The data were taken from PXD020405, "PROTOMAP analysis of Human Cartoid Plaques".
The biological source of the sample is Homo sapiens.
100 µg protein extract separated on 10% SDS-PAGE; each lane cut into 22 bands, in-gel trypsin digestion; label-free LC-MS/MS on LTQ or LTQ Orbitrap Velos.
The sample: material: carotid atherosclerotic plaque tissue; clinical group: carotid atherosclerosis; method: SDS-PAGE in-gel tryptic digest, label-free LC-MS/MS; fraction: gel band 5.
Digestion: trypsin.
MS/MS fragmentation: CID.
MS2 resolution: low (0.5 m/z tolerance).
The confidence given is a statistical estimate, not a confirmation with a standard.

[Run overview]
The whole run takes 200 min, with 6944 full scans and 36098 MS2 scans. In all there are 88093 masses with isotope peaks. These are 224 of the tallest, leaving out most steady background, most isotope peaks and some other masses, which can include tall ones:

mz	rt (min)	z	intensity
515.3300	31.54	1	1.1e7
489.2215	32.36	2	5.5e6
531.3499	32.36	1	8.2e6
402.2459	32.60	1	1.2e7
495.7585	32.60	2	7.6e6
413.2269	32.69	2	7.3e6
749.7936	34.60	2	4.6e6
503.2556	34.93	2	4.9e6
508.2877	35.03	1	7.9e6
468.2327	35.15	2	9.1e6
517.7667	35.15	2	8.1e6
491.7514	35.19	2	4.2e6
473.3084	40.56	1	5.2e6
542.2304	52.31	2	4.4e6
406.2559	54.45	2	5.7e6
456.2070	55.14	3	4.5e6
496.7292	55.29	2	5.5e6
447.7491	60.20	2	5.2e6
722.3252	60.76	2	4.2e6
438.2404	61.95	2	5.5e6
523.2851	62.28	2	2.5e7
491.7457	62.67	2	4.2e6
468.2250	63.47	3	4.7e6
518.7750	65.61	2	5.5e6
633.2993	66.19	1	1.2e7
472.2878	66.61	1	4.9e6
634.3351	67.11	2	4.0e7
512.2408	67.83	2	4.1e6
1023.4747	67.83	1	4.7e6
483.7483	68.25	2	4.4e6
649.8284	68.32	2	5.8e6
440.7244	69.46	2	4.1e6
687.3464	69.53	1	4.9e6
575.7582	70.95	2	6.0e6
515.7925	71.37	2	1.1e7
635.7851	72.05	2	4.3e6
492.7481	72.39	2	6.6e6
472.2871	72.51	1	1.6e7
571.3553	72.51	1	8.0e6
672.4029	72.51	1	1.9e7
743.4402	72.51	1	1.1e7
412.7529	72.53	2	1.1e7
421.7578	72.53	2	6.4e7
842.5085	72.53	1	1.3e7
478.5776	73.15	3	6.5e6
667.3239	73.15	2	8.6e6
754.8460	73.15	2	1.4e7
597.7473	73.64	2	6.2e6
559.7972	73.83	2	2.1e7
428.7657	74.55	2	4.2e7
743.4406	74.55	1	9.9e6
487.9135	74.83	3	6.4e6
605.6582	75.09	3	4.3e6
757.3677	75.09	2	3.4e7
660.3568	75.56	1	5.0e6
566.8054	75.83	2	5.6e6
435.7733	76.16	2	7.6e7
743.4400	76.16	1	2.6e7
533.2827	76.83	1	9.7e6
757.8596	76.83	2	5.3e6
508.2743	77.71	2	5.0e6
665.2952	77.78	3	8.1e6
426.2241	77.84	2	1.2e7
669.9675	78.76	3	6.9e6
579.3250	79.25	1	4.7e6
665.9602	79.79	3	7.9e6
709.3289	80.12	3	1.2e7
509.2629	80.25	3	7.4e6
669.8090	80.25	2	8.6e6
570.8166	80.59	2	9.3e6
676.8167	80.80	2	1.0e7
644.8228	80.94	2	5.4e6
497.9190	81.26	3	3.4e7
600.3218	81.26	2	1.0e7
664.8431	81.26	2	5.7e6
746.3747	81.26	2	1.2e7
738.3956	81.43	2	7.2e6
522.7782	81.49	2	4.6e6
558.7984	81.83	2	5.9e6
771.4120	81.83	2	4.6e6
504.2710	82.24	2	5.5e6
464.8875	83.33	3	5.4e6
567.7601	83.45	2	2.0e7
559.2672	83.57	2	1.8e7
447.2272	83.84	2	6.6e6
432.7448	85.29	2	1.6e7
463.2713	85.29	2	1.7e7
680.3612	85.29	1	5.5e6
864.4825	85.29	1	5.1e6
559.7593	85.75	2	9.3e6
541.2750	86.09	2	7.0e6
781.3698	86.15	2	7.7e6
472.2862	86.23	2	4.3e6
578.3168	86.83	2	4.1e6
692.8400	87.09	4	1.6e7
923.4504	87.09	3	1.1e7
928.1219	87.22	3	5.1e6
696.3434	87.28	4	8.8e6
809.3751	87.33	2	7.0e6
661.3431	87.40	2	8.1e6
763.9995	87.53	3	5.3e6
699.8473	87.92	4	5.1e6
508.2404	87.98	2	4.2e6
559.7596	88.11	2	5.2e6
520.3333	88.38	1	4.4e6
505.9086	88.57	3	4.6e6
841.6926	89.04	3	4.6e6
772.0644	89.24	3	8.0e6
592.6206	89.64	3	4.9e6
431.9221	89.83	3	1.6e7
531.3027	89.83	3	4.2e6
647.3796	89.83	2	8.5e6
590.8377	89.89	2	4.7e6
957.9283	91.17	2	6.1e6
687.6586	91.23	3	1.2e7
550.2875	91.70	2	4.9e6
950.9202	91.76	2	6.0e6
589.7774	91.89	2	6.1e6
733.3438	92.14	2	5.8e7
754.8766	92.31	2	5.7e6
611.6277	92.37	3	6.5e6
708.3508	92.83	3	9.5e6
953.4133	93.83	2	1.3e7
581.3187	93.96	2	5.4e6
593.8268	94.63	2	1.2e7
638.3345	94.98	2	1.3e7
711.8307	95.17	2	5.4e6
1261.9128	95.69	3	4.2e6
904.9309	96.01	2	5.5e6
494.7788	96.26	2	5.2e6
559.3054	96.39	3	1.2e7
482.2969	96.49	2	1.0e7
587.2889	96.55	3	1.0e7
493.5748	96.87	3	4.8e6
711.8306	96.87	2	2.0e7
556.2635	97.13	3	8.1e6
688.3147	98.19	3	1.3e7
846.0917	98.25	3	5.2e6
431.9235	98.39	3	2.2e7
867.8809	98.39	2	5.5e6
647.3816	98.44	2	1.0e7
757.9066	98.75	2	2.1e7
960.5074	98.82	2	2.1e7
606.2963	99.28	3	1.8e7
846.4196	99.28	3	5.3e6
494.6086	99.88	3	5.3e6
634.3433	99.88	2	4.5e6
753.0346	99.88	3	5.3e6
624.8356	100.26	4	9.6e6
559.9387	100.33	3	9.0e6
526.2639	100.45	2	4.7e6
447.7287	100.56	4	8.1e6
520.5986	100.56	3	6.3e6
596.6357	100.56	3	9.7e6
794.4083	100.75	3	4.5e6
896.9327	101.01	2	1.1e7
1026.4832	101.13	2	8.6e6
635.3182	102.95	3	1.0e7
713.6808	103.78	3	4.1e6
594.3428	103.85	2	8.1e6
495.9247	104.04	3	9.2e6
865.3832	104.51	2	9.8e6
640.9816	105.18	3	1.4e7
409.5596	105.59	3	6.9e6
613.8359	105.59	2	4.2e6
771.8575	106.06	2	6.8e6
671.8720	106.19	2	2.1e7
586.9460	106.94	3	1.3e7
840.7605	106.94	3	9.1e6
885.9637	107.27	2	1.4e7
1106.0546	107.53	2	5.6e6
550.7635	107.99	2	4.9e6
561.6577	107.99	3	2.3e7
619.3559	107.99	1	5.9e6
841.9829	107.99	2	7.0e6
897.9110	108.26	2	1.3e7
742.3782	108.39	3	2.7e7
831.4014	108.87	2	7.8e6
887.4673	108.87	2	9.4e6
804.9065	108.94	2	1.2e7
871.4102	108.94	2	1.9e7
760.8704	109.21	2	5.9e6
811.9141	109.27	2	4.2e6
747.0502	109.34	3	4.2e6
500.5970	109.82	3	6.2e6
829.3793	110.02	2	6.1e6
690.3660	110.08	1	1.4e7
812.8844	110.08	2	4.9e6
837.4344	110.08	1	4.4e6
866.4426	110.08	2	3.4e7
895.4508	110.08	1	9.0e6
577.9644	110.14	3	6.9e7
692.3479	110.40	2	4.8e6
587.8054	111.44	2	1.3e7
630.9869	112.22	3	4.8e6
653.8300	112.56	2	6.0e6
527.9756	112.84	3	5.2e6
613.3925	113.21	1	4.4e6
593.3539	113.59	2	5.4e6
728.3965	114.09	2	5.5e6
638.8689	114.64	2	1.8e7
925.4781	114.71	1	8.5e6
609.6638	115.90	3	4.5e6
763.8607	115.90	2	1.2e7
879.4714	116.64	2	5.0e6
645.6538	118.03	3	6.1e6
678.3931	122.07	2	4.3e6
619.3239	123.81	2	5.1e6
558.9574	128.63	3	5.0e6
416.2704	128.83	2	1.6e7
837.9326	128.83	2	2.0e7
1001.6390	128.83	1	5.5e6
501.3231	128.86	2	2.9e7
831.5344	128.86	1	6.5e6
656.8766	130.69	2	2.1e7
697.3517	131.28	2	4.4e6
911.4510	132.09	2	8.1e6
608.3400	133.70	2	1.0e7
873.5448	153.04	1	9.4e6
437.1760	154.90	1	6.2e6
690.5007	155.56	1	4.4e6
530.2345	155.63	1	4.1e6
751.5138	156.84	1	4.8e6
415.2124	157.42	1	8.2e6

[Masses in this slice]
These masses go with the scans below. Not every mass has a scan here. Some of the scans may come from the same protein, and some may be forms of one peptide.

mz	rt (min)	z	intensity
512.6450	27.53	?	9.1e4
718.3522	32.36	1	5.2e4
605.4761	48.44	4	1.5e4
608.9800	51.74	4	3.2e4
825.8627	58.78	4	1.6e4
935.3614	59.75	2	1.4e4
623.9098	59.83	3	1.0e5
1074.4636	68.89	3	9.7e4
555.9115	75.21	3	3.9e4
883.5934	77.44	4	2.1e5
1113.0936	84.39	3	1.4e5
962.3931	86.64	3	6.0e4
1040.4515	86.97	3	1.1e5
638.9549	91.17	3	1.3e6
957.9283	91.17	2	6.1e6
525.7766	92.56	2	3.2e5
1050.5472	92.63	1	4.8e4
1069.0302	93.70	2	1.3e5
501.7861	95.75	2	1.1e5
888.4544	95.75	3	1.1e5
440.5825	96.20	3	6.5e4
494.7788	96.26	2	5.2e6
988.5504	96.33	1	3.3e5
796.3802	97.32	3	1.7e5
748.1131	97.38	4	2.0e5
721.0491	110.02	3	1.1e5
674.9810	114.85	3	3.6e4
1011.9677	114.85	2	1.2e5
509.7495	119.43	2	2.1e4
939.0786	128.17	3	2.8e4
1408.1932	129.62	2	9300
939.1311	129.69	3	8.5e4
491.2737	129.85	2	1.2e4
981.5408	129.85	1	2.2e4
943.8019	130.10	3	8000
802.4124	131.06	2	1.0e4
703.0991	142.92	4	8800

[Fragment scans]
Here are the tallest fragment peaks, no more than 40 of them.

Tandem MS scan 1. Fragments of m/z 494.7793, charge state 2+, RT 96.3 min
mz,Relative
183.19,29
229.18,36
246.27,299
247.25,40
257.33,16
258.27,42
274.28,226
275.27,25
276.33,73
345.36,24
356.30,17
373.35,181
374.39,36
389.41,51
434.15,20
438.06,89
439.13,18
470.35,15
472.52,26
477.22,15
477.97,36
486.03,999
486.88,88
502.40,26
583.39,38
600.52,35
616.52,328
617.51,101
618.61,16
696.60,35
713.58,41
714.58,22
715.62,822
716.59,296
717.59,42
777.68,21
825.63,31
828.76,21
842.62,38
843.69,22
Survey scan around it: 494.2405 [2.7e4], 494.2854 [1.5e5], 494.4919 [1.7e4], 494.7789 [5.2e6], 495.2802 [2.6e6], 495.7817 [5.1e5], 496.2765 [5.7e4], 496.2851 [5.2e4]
Hits:
1) C(+57.02)LVNLIEK: very high
Peak annotations: y2 +EK (276.33), y3 +I (389.41), y4 +L (502.40), y5 +N (616.52), y6 +V (715.62), y7 +L (828.76), b2 +C(+57.02)L (274.28), b3 +V (373.35), b5 +NL (600.52), b6 +I (713.58), b7 +E (842.62), y2-H2O (258.27), b4-NH3 (470.35), b5-NH3 (583.39), b6-NH3 (696.60), b7-NH3 (825.63), a2 (246.27), a3 (345.36), p-H2O++ (486.03), b3 isotope (374.39), y5 isotope (617.51), b6 isotope (714.58), y6 isotope (716.59), b7 isotope (843.69)

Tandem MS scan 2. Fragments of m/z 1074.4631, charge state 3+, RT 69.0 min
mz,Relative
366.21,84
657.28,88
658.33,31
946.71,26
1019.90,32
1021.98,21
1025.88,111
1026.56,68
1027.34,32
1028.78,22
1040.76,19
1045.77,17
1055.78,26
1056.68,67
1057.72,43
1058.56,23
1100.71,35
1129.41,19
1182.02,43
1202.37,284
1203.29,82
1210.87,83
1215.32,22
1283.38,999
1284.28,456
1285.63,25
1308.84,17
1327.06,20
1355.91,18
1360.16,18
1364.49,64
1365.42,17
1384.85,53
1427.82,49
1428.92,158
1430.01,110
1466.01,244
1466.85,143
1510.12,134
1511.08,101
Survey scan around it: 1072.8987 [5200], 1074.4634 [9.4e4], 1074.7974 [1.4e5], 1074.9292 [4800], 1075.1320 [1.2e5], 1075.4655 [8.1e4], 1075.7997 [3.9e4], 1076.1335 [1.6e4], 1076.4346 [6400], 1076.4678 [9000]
Hits:
1) QDC(+57.02)PIDGC(+57.02)LSNPC(+57.02)FAGVKC(+57.02)TSYPDGSWK picked at isotope +2: very low
Peak annotations: y12 (1427.82), b17++ (946.71)

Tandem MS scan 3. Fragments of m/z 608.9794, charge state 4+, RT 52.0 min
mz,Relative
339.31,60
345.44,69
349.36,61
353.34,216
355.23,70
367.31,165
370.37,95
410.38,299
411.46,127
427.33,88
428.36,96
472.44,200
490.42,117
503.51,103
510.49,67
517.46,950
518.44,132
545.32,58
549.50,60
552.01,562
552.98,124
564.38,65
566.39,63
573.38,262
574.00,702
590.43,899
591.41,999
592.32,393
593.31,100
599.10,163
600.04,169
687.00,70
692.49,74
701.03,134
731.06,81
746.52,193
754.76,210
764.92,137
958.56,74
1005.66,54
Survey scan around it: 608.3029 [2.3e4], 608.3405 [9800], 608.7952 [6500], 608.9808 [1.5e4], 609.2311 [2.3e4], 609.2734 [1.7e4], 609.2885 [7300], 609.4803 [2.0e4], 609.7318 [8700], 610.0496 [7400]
Hits:
1) GDAC(+57.02)DHDDDNDGIPDDKDNC(+71.04)R: very low
Peak annotations: y2 +C(+71.04)R (349.36), y8++ (517.46), y9++ +I (574.00), b13++ (701.03)

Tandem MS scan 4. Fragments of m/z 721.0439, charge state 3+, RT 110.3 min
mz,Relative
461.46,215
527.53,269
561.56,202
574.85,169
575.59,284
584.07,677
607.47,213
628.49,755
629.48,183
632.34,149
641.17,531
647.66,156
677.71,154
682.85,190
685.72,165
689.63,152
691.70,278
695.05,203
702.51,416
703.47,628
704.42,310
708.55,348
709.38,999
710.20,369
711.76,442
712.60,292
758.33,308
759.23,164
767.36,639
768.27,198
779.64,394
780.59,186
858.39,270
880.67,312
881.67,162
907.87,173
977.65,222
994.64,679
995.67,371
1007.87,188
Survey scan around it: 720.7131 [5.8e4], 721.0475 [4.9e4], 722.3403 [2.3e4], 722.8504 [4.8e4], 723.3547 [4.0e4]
Hits:
1) LRKDDPLTNLN(+0.98)TAFDVAEK: low
2) LRKDDPLTN(+0.98)LNTAFDVAEK: low
Peak annotations (top candidate): y5 (561.56), y6 +F (708.55), y7 +A (779.64), y8 +T (880.67), y14++ (767.36), b5 (628.49), b9++ (527.53), b10++ +L (584.07), y9-H2O (977.65), b5 isotope (629.48), y7 isotope (780.59), y8 isotope (881.67)

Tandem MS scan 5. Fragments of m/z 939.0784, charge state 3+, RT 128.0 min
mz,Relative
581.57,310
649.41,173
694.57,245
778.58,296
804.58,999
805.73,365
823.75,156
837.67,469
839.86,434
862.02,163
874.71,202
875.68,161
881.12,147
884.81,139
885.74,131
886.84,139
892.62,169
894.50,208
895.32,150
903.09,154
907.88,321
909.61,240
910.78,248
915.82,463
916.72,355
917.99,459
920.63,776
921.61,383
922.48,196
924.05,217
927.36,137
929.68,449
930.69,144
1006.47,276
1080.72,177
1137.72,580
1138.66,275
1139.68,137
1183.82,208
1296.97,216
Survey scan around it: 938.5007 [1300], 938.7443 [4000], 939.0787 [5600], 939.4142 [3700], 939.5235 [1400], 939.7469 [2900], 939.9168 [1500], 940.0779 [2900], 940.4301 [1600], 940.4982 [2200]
Hits:
1) NM(+15.99)NC(+57.02)IEMGGNPLENSGFEPGAFDGLK picked at isotope +1: very low
2) NM(+15.99)NC(+57.02)IEMGGNPLEN(+0.98)SGFEPGAFDGLK: very low
3) NM(+15.99)NC(+57.02)IEMGGN(+0.98)PLENSGFEPGAFDGLK: very low
4) NMNC(+57.02)IEM(+15.99)GGN(+0.98)PLENSGFEPGAFDGLK: very low
Peak annotations (top candidate): y8 (804.58), y10 +FE (1080.72), b5 (649.41), b6 +E (778.58), b7 +M (909.61), b7-NH3 (892.62), y11 or b10 (1137.72), y8 isotope (805.73)

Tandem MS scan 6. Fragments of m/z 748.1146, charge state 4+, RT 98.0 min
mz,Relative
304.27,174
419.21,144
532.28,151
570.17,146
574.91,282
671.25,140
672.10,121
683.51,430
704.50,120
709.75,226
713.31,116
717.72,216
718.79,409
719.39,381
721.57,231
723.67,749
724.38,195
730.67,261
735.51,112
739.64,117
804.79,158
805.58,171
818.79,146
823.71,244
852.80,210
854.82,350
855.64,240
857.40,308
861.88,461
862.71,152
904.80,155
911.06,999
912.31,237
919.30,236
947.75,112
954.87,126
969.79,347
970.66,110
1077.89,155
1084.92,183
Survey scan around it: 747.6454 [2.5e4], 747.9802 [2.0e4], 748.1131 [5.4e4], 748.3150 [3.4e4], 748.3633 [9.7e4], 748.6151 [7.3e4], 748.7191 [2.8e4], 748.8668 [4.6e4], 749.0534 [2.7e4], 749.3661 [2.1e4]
Hits: no peptide assigned

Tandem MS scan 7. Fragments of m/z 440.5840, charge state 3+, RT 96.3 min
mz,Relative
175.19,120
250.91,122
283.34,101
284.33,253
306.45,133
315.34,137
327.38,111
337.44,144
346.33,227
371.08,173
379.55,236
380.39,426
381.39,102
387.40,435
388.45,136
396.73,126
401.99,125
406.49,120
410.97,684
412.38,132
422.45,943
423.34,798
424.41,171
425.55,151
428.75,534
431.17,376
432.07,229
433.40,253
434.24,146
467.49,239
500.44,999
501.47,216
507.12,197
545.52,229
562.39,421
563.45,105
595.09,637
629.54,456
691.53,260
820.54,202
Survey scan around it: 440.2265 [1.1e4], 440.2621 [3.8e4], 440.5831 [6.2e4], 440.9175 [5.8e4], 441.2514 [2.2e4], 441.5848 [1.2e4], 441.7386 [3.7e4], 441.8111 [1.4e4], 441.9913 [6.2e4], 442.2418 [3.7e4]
Hits:
1) RLYEEEIRVL: very high
Peak annotations: y3 +RVL (387.40), y4 +I (500.44), y4++ (250.91), y5 +E (629.54), y5++ (315.34), b3 +RLY (433.40), b4 +E (562.39), b5 +E (691.53), b5++ (346.33), b6 +E (820.54), b6++ (410.97), b7++ +I (467.49), b8++ +R (545.52), b9++ +V (595.09), y5-H2O++ (306.45), b5-H2O++ (337.44), b6-H2O++ (401.99), y3 isotope (388.45), y4 isotope (501.47), b4 isotope (563.45)

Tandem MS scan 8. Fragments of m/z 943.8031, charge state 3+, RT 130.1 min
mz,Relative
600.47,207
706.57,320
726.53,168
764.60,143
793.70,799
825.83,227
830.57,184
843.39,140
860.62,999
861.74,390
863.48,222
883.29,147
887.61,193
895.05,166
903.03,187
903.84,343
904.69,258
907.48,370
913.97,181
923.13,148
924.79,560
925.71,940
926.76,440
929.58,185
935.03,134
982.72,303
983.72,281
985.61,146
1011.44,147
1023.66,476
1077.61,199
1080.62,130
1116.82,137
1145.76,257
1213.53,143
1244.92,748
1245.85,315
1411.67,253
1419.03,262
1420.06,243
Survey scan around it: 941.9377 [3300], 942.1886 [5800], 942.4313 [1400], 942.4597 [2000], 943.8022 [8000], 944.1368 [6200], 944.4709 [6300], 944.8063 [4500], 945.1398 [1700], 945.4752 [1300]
Hits:
1) LLQEGQALEYVC(+71.04)PSGFYPYPVQTR: low
Peak annotations: y5 (600.47), y7 +PY (860.62), y8 +Y (1023.66), y12++ (706.57), y13++ +C(+71.04) (793.70), y14++ +V (843.39), y15++ +Y (924.79), b9 (982.72), b10 +Y (1145.76), b11 +V (1244.92), b15++ (830.57), b16++ +F (903.84), b17++ +Y (985.61), b16-H2O++ (895.05), y7 isotope (861.74), b11 isotope (1245.85)

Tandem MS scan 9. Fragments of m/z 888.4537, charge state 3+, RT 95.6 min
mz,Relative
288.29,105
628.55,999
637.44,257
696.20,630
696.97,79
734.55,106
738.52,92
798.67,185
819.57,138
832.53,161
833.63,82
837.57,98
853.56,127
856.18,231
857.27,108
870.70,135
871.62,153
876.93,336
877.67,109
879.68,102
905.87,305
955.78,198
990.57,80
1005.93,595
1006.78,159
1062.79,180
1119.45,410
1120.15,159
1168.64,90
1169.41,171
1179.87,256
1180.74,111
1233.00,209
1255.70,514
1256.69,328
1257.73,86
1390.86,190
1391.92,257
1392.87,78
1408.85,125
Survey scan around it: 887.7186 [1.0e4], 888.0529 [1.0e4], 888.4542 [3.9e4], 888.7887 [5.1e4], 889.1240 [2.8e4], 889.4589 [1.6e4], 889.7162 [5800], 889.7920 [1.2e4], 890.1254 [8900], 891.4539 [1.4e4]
Hits: no confident match

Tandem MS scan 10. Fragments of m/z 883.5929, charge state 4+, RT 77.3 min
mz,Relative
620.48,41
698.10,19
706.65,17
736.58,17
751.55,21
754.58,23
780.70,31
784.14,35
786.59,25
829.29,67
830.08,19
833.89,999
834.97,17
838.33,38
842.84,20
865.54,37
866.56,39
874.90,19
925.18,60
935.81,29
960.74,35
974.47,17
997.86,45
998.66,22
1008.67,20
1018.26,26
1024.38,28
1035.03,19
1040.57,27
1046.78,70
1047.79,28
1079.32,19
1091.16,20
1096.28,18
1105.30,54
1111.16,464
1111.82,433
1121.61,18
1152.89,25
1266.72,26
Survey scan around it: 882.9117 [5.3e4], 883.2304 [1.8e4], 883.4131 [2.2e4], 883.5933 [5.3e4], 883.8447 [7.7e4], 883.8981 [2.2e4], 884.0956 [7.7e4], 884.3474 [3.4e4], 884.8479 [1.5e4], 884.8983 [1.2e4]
Hits: unknown

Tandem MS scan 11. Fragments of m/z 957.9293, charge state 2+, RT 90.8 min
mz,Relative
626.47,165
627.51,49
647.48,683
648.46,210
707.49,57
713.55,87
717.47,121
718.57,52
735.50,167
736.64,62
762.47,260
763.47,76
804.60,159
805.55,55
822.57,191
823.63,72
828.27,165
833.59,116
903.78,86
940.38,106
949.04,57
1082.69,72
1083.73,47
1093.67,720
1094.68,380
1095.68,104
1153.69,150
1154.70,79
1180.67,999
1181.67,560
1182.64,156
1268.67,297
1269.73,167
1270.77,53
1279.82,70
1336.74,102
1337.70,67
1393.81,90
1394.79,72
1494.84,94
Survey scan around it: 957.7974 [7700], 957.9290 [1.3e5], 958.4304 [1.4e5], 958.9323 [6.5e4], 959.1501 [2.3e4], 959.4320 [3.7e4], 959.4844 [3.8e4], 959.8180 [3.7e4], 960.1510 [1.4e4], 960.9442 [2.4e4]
Hits:
1) FLC(+57.02)TGGVSPYADPNTC(+57.02)R: very high
Peak annotations: y5 (647.48), y6 +D (762.47), y7 +A (833.59), y9 +PY (1093.67), y10 +S (1180.67), y11 +V (1279.82), y12 +G (1336.74), y13 +G (1393.81), y14 +T (1494.84), y15++ +C(+57.02) (828.27), b7 (735.50), b8 +S (822.57), b10 +PY (1082.69), b11 +A (1153.69), b12 +D (1268.67), b7-H2O (717.47), b8-H2O (804.60), a7 (707.49), p-H2O++ (949.04), y5 isotope (648.46), b7-H2O isotope (718.57), b7 isotope (736.64), y6 isotope (763.47), b8 isotope (823.63), b10 isotope (1083.73), y9 isotope (1094.68), b11 isotope (1154.70), y10 isotope (1181.67), b12 isotope (1269.73), y12 isotope (1337.70), y13 isotope (1394.79)

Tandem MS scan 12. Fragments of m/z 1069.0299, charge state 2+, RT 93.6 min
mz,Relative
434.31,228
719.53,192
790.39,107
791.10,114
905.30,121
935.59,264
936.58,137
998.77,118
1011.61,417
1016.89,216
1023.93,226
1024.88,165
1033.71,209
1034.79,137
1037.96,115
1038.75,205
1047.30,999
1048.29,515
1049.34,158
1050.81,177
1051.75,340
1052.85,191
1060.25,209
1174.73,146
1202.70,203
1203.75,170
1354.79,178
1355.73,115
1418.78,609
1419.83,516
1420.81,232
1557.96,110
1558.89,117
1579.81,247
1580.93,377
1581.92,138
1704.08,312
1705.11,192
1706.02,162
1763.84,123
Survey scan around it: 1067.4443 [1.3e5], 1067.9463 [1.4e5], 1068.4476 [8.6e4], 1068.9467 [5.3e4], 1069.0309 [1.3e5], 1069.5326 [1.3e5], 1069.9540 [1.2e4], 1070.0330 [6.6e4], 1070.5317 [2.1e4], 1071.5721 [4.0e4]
Hits:
1) YGQTIRPIC(+57.02)LPC(+71.04)TEGTTR: very low
Peak annotations: y4 (434.31), y8 (935.59), y12 (1418.78), b6 (719.53), b10 (1202.70), b14 (1704.08), a10 (1174.73), b13-NH3 or y13-NH3 (1557.96), p-H2O++ (1060.25), y8 isotope (936.58), b10 isotope (1203.75), y12 isotope (1419.83), b14 isotope (1705.11)

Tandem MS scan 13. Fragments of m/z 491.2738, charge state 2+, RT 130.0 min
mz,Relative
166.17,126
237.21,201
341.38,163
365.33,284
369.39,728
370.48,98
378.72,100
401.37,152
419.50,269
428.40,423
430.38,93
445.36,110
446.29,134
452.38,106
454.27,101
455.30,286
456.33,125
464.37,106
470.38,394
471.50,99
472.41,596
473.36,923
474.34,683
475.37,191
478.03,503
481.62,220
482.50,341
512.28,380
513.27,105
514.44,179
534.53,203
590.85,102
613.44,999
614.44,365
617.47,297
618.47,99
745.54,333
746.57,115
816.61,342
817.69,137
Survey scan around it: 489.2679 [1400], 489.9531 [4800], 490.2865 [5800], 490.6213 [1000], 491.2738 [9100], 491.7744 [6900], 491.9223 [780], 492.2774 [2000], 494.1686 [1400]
Hits:
1) LGVVTFQAF: very high
Peak annotations: y1 +F (166.17), y2 +A (237.21), y3 +Q (365.33), y4 +F (512.28), y5 +T (613.44), b4 (369.39), b5 +T (470.38), b6 +F (617.47), b7 +Q (745.54), b8 +A (816.61), b5-H2O (452.38), a4 (341.38), p-H2O++ (482.50), b4 isotope (370.48), b5 isotope (471.50), y4 isotope (513.27), y5 isotope (614.44), b6 isotope (618.47), b7 isotope (746.57), b8 isotope (817.69)

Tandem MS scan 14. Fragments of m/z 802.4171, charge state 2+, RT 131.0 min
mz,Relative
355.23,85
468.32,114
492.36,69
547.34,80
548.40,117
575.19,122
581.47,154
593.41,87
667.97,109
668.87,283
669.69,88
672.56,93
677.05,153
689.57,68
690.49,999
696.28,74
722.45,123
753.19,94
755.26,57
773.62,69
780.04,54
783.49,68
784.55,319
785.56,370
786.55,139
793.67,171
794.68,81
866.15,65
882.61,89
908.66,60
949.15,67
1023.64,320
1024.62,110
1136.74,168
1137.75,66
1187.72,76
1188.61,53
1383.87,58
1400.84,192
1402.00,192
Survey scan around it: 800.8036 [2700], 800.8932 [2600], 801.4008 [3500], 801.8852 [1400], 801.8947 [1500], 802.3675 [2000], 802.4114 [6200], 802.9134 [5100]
Hits:
1) GIIAILDDAC(+71.04)MNVGK: moderate
Peak annotations: y5 (548.40), y6 +C(+71.04) (722.45), y8 +DA (908.66), y9 +D (1023.64), y10 +L (1136.74), b4 (355.23), b5 +I (468.32), b6 +L (581.47), b9 +DDA (882.61), b11 +C(+71.04)M (1187.72), b13 +NV (1400.84), b13-NH3 (1383.87), a8 (783.49), y9 isotope (1024.62), y10 isotope (1137.75), b11 isotope (1188.61), b13 isotope (1402.00)

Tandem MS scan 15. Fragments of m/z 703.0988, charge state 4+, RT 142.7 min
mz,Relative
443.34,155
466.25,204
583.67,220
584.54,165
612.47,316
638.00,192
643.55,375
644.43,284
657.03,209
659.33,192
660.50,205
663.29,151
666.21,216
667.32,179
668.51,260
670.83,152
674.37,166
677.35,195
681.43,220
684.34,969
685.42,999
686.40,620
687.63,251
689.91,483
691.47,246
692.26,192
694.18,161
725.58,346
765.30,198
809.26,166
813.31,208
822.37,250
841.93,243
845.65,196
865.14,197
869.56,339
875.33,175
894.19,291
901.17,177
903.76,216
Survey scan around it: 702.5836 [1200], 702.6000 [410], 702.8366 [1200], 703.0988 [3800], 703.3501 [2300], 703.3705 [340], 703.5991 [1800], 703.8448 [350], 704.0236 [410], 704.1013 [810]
Hits:
1) VEQIAAIAQELNELDYYDSPSVNAR picked at isotope +1: low
Peak annotations: y6 (643.55), y8 +DS (845.65), y13++ (765.30), b6 (612.47), b7 +I (725.58), b16++ (901.17)

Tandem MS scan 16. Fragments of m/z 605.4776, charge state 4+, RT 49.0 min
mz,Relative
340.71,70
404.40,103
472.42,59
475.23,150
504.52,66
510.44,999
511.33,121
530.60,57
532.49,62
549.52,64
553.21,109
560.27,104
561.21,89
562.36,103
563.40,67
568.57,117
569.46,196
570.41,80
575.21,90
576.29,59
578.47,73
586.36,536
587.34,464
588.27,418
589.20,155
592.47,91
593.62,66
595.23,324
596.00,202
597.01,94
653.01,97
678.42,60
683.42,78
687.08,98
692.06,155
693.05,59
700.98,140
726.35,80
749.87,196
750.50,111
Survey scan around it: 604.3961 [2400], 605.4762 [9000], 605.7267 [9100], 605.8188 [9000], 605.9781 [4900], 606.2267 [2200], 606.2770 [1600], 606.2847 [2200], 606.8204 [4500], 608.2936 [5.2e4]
Hits:
1) GDAC(+57.02)DHDDDNDGIPDDKDNC(+57.02)R: high
Peak annotations: y8++ (510.44), y10++ +GI (595.23), y11++ +D (653.01), y10-H2O++ (586.36), b13++ or y12-H2O++ (700.98)

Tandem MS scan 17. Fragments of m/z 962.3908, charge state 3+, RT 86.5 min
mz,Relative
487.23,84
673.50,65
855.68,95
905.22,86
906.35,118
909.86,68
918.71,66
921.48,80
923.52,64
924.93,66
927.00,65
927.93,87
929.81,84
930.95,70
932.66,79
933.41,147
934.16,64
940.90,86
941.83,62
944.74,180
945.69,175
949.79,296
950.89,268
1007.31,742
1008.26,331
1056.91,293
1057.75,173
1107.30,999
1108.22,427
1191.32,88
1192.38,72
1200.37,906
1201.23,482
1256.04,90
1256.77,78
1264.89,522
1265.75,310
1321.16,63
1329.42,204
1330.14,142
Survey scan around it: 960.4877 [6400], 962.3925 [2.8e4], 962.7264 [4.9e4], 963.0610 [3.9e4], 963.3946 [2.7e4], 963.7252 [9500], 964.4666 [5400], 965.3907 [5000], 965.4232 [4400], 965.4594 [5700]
Hits: no reliable match

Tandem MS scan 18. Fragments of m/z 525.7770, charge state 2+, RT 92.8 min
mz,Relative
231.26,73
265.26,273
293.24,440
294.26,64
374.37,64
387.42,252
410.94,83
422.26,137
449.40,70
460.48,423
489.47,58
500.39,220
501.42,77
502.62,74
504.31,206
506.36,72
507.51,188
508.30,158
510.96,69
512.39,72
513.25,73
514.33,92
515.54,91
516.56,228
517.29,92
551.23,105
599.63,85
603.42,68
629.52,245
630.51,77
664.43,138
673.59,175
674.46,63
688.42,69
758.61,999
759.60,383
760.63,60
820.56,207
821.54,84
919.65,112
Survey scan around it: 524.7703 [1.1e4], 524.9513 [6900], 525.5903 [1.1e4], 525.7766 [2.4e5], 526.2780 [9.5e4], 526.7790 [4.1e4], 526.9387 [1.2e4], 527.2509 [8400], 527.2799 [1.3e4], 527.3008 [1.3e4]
Compared with scan 7, this peptide measures about 269.19 Da lighter. Recurring here: that scan's y3, y4 and y5. Moved by the same mass, divided by the ion's charge: that scan's b4 to 293.24 (b2 here), b5 to 422.26 (b3 here), b6 to 551.23 (b4 here), b8++ to 410.94 (b6++ here), b9++ to 460.48 (b7++ here).
Hits:
1) YEEEIRVL: very high
Peak annotations: y2 +VL (231.26), y3 +R (387.42), y4 +I (500.39), y5 +E (629.52), y6 +E (758.61), b2 +YE (293.24), b3 +E (422.26), b4 +E (551.23), b5 +I (664.43), b6 +R (820.56), b6++ (410.94), b7 +V (919.65), b7++ (460.48), a2 (265.26), y4 isotope (501.42), y5 isotope (630.51), y6 isotope (759.60), b6 isotope (821.54)

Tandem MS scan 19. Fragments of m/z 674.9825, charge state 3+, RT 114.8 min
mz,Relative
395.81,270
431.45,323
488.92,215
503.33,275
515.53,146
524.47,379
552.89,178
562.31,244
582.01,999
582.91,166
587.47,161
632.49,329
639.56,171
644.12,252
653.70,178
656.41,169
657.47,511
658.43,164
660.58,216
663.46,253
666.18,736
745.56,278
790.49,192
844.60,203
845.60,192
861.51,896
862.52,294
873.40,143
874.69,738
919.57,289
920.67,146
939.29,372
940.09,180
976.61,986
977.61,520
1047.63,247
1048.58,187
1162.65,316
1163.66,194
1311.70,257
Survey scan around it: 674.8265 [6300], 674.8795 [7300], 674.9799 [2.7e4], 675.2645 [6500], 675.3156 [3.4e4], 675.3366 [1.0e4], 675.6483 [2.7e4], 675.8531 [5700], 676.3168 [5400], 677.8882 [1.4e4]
Hits:
1) M(+15.99)VSDINNAWGC(+71.04)LEQVEK: high
Peak annotations: y4 (503.33), y5 +E (632.49), y6 +L (745.56), y7 +C(+71.04) (919.57), y8 +G (976.61), y8++ (488.92), y9 +W (1162.65), y9++ (582.01), b5 (562.31), b7 +NN (790.49), b7++ (395.81), b8 +A (861.51), b8++ (431.45), b9 +W (1047.63), b9++ (524.47), b10++ +G (552.89), b15++ (874.69), b16++ +E (939.29), b9-H2O++ (515.53), b8 isotope (862.52), y7 isotope (920.67), y8 isotope (977.61), b9 isotope (1048.58), y9 isotope (1163.66)

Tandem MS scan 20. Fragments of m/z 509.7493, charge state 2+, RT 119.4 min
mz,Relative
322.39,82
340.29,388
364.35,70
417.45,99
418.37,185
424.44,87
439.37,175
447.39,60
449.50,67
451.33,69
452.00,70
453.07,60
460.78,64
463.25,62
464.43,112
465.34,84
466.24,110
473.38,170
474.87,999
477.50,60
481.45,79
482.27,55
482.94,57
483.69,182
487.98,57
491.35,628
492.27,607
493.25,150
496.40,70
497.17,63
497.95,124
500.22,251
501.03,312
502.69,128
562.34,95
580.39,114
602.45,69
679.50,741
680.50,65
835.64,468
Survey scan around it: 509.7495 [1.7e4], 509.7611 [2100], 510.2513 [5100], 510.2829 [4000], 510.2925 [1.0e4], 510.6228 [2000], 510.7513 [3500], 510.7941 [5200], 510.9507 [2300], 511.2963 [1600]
Hits:
1) AIMTYVSSF: very low
Peak annotations: y3 +SSF (340.29), y4 +V (439.37), y5 +Y (602.45), b4 (417.45), b5 +Y (580.39), b6 +V (679.50), b5-H2O (562.34), p-H2O++ (501.03), b6 isotope (680.50)

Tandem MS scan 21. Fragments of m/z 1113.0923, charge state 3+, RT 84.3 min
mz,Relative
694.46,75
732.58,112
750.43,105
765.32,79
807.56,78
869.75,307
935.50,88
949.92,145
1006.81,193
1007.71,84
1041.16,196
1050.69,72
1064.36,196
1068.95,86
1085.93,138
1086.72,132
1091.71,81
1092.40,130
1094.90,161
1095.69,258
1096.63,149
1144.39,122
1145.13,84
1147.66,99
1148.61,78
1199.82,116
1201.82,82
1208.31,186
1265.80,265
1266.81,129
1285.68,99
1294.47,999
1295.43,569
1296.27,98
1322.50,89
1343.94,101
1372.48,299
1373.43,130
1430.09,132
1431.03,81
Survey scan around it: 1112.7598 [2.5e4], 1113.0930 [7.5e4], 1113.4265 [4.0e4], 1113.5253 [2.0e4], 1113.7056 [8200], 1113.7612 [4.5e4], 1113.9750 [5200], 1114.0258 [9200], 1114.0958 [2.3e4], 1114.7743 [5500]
Hits:
1) DTDM(+15.99)DGVGDQC(+57.02)DNC(+57.02)PLEHN(+0.98)PDQLDSDSDR: moderate
2) DTDM(+15.99)DGVGDQC(+57.02)DN(+0.98)C(+57.02)PLEHNPDQLDSDSDR: very low
Peak annotations (top candidate): y6 (694.46), y8 +QL (935.50), y10 +PD (1147.66), y15++ (869.75), y16++ +C(+57.02) (949.92), y17++ +N (1006.81), y18++ +D (1064.36), y22++ (1294.47), y23++ +V (1343.94), y24++ +G (1372.48), y25++ +D (1430.09), y27+++ +DM(+15.99) (1041.16), b7 (750.43), b21++ (1201.82), b23++ +QL (1322.50), y22-H2O++ (1285.68), b20++ or y19++ (1144.39), y21++ or b22++ (1265.80), y10 isotope (1148.61)

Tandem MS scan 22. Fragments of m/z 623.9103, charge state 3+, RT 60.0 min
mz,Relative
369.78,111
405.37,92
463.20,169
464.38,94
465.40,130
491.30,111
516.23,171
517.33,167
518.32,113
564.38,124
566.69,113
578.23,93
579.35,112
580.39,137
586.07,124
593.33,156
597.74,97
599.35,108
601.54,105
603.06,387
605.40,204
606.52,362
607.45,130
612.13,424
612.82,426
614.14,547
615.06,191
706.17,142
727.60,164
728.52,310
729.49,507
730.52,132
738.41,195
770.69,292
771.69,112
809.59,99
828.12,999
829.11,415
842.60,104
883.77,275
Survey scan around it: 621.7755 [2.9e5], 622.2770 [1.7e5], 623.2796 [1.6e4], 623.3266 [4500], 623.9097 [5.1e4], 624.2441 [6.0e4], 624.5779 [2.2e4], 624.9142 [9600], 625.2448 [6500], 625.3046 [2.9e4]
Hits:
1) NTDEDKWGDAC(+71.04)DNC(+57.02)R: high
Peak annotations: y4 (564.38), y5 +C(+71.04) (738.41), y5++ (369.78), y6++ +A (405.37), y8++ +GD (491.30), y11++ +DKW (706.17), y12++ +E (770.69), y13++ +D (828.12), b10++ (566.69)

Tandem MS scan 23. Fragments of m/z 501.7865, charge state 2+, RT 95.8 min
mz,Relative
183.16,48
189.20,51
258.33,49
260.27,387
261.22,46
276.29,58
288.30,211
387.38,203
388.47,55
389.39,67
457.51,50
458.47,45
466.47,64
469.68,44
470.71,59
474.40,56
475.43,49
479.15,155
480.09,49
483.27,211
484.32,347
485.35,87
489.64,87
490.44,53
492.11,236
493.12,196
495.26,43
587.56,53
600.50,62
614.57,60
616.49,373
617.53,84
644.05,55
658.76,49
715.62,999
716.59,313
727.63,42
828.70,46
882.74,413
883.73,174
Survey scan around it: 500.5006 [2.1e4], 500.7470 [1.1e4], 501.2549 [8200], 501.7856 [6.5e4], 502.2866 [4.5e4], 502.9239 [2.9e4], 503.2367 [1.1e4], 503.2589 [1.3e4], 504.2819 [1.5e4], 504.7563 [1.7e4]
Against scan 1, the neutral mass is about 14.01 Da heavier. Recurring here: scan 1's y2, y3, y5, y6 and y7. Shifted by that mass: that scan's b2 to 288.30, b3 to 387.38, b5 to 614.57, b6 to 727.63.
Hits:
1) C(+71.04)LVNLIEK: high
Peak annotations: y2 +EK (276.29), y3 +I (389.39), y5 +NL (616.49), y6 +V (715.62), y7 +L (828.70), b2 +C(+71.04)L (288.30), b3 +V (387.38), b5 +NL (614.57), b6 +I (727.63), y2-H2O (258.33), b4-H2O (483.27), b4-NH3 (484.32), a2 (260.27), b3 isotope (388.47), b4-NH3 isotope (485.35), y5 isotope (617.53), y6 isotope (716.59)

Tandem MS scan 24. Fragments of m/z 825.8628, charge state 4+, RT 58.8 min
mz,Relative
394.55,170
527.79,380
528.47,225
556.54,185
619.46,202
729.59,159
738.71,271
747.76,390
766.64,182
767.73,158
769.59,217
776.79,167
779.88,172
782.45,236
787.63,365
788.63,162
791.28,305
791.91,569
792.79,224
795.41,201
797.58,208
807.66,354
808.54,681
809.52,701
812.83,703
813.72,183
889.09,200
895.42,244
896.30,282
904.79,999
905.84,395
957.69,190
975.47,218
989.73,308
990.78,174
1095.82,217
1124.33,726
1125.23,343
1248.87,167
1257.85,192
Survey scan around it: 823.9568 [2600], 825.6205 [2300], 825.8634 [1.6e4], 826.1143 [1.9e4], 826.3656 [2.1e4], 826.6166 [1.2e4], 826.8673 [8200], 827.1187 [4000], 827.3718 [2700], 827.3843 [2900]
Hits:
1) GPAGP(+15.99)P(+15.99)GGP(+15.99)GDKGDP(+15.99)GEDGQP(+15.99)GPDGPP(+15.99)GPAGTTGQR: very low
2) GP(+15.99)AGPP(+15.99)GGP(+15.99)GDKGDP(+15.99)GEDGQP(+15.99)GPDGPP(+15.99)GPAGTTGQR: very low
Peak annotations (top candidate): y6 (619.46), y8 +PA (787.63), y8++ (394.55), y10 +P(+15.99)G (957.69), y11++ +P (527.79), y12++ +G (556.54), b20++ (904.79), b22++ +P(+15.99)G (989.73), b25++ +PDG (1124.33), b28++ +PP(+15.99)G (1257.85), b20-H2O++ (895.42), b24++ or y23-H2O++ (1095.82), y8 isotope (788.63)

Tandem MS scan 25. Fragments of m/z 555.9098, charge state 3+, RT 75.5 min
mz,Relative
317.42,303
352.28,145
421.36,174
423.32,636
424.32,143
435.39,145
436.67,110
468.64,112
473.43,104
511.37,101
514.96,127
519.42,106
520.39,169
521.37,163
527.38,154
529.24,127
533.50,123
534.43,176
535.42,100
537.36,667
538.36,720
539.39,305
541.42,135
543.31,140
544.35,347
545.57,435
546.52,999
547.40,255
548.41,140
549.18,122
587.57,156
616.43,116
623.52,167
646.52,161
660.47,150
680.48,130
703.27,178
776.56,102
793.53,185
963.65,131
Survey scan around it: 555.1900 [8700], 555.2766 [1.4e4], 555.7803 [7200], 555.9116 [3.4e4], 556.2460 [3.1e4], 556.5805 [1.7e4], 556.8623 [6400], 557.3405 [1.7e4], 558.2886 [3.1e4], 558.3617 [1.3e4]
Hits: no confident match

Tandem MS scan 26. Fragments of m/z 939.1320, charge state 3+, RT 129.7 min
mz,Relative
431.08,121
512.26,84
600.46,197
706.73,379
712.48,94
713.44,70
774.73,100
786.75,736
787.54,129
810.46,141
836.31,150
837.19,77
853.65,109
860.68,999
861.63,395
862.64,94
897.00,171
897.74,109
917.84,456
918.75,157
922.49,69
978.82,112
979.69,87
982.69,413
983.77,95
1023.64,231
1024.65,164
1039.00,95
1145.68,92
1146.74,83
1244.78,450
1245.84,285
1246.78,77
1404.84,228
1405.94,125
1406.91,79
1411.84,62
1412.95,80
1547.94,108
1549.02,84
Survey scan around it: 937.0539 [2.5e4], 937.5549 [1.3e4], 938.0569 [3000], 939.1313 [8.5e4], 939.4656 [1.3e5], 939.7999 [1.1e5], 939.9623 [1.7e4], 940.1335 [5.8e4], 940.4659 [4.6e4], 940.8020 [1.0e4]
Hits:
1) LLQEGQALEYVC(+57.02)PSGFYPYPVQTR: high
Peak annotations: y5 (600.46), y7 +PY (860.68), y7++ (431.08), y8 +Y (1023.64), y12 (1411.84), y12++ (706.73), y13++ +C(+57.02) (786.75), y14++ +V (836.31), y15++ +Y (917.84), b8 (853.65), b9 +E (982.69), b10 +Y (1145.68), b11 +V (1244.78), b12 +C(+57.02) (1404.84), b16++ (897.00), b17++ +Y (978.82), a7 (712.48), y7 isotope (861.63), b9 isotope (983.77), y8 isotope (1024.65), b10 isotope (1146.74), b11 isotope (1245.84), b12 isotope (1405.94)

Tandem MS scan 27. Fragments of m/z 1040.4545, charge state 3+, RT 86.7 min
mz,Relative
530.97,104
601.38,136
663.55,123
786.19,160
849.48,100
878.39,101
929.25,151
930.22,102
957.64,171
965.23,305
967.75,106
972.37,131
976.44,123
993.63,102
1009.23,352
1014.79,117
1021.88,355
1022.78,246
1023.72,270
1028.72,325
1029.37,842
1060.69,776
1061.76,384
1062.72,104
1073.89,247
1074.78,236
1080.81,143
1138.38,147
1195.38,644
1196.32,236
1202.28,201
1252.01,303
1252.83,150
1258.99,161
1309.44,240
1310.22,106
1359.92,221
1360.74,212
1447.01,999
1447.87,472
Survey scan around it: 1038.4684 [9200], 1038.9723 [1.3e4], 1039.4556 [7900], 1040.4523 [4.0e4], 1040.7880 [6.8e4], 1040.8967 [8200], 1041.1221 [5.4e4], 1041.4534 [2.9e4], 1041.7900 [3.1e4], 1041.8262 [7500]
Hits:
1) QVC(+71.04)TDINEC(+57.02)ETGQHNC(+57.02)VPNSVC(+57.02)INTR: high
Peak annotations: y5 (663.55), y7 +SV (849.48), y9 +PN (1060.69), y9++ (530.97), y13++ (786.19), y15++ +GQ (878.39), y16++ +T (929.25), y17++ +E (993.63), y18++ +C(+57.02) (1073.89), y19++ +E (1138.38), y20++ +N (1195.38), y21++ +I (1252.01), y23++ +TD (1359.92), y24++ +C(+71.04) (1447.01), y24+++ (965.23), b16-NH3++ or b16-H2O++ (972.37), y22++ or b22++ (1309.44), y9 isotope (1061.76)

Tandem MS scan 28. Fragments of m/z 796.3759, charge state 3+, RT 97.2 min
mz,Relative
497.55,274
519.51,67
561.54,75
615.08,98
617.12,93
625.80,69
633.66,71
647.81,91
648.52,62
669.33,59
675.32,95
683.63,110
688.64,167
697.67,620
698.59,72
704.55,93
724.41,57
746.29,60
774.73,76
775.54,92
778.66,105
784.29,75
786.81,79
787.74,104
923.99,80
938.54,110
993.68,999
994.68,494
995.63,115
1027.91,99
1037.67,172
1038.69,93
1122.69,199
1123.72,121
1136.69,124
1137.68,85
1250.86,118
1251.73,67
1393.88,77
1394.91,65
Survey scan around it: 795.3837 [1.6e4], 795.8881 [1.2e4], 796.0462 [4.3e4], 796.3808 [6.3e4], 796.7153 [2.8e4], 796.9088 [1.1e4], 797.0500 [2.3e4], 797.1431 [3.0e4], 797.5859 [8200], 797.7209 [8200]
Hits:
1) KDGSC(+57.02)GVAYVVQ(+0.98)EPGDYEVSVK: moderate
2) KDGSC(+57.02)GVAYVVQEPGDYEVSVK picked at isotope +1: very low
Peak annotations (top candidate): y5 (561.54), y6 +Y (724.41), y9 +PGD (993.68), y9++ (497.55), y10 +E (1122.69), b7 (704.55), b8 +A (775.54), b9 +Y (938.54), b10 +V (1037.67), b10++ (519.51), b11 +V (1136.69), b12++ +Q(+0.98) (633.66), b13++ +E (697.67), y9 isotope (994.68), b10 isotope (1038.69), y10 isotope (1123.72), b11 isotope (1137.68)

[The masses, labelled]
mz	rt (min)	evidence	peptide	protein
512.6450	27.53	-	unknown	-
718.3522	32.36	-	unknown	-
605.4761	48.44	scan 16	GDAC(+57.02)DHDDDNDGIPDDKDNC(+57.02)R	THBS1
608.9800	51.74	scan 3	GDAC(+57.02)DHDDDNDGIPDDKDNC(+71.04)R (only a guess)	THBS1, if the peptide is right
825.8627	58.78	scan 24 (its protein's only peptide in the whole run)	GPAGP(+15.99)P(+15.99)GGP(+15.99)GDKGDP(+15.99)GEDGQP(+15.99)GPDGPP(+15.99)GPAGTTGQR (only a guess)	COL5A2, if the peptide is right (rests on one peptide)
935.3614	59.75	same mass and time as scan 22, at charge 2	NTDEDKWGDAC(+71.04)DNC(+57.02)R	COMP
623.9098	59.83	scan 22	NTDEDKWGDAC(+71.04)DNC(+57.02)R	COMP
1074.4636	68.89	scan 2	QDC(+57.02)PIDGC(+57.02)LSNPC(+57.02)FAGVKC(+57.02)TSYPDGSWK picked at isotope +2 (only a guess)	-
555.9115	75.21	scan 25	unknown	-
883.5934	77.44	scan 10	unknown	-
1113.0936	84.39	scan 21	DTDM(+15.99)DGVGDQC(+57.02)DNC(+57.02)PLEHN(+0.98)PDQLDSDSDR (site uncertain)	THBS1
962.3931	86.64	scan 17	unknown	-
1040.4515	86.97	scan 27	QVC(+71.04)TDINEC(+57.02)ETGQHNC(+57.02)VPNSVC(+57.02)INTR	COMP
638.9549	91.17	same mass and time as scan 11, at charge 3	FLC(+57.02)TGGVSPYADPNTC(+57.02)R	CFB
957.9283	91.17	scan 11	FLC(+57.02)TGGVSPYADPNTC(+57.02)R	CFB
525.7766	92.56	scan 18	YEEEIRVL	KRT86 (or a close relative), a contaminant
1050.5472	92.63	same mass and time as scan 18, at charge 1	YEEEIRVL	KRT86 (or a close relative), a contaminant
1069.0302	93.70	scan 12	YGQTIRPIC(+57.02)LPC(+71.04)TEGTTR (only a guess)	CFB, if the peptide is right
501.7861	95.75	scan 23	C(+71.04)LVNLIEK	CFB
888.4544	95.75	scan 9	unknown	-
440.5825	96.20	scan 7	RLYEEEIRVL	KRT86 (or a close relative), a contaminant
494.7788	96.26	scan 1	C(+57.02)LVNLIEK	CFB
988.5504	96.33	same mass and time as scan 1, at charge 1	C(+57.02)LVNLIEK	CFB
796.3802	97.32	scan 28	KDGSC(+57.02)GVAYVVQ(+0.98)EPGDYEVSVK (uncertain)	FLNA
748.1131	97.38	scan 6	unknown	-
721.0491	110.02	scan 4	LRKDDPLTNLN(+0.98)TAFDVAEK (site uncertain)	ACTN1
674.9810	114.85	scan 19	M(+15.99)VSDINNAWGC(+71.04)LEQVEK	ACTN1
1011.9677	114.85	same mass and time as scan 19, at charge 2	M(+15.99)VSDINNAWGC(+71.04)LEQVEK	ACTN1
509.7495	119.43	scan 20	AIMTYVSSF (only a guess)	ACTN1 (or a close relative), if the peptide is right
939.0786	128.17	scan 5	NM(+15.99)NC(+57.02)IEMGGNPLENSGFEPGAFDGLK picked at isotope +1 (only a guess)	BGN, if the peptide is right
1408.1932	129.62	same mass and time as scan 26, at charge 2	LLQEGQALEYVC(+57.02)PSGFYPYPVQTR	CFB
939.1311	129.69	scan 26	LLQEGQALEYVC(+57.02)PSGFYPYPVQTR	CFB
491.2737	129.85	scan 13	LGVVTFQAF	ACTN1
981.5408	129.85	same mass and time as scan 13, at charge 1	LGVVTFQAF	ACTN1
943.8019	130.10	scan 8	LLQEGQALEYVC(+71.04)PSGFYPYPVQTR (only a guess)	CFB, if the peptide is right
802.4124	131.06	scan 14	GIIAILDDAC(+71.04)MNVGK (uncertain)	MYO1D, if the peptide is right
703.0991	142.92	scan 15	VEQIAAIAQELNELDYYDSPSVNAR picked at isotope +1 (only a guess)	ACTN1, if the peptide is right

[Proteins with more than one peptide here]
- Scans 1, 11, 23 and 26: 3 peptides of Complement factor B (CFB, P00751). These scans cover residues 51-74, 292-299 and 680-696 of its 764 residues. Scans 8 and 12 may belong here too.
- Scans 4, 13 and 19: 3 peptides of Alpha-actinin-1 (ACTN1, P12814). These scans cover residues 196-214, 360-376 and 804-812 of its 892 residues. Scans 15 and 20 may belong here too.
- Scans 7 and 18: 2 peptides of Keratin, type II cuticular Hb6 (KRT86, O43790), a common contaminant. These scans cover residues 241-250 of its 486 residues. Each could also come from a close relative.
- Scans 16 and 21: 2 peptides of Thrombospondin-1 (THBS1, P07996). These scans cover residues 823-851 and 891-911 of its 1170 residues. Scan 3 may belong here too.
- Scans 22 and 27: 2 peptides of Cartilage oligomeric matrix protein (COMP, P49747). These scans cover residues 176-201 and 338-352 of its 757 residues.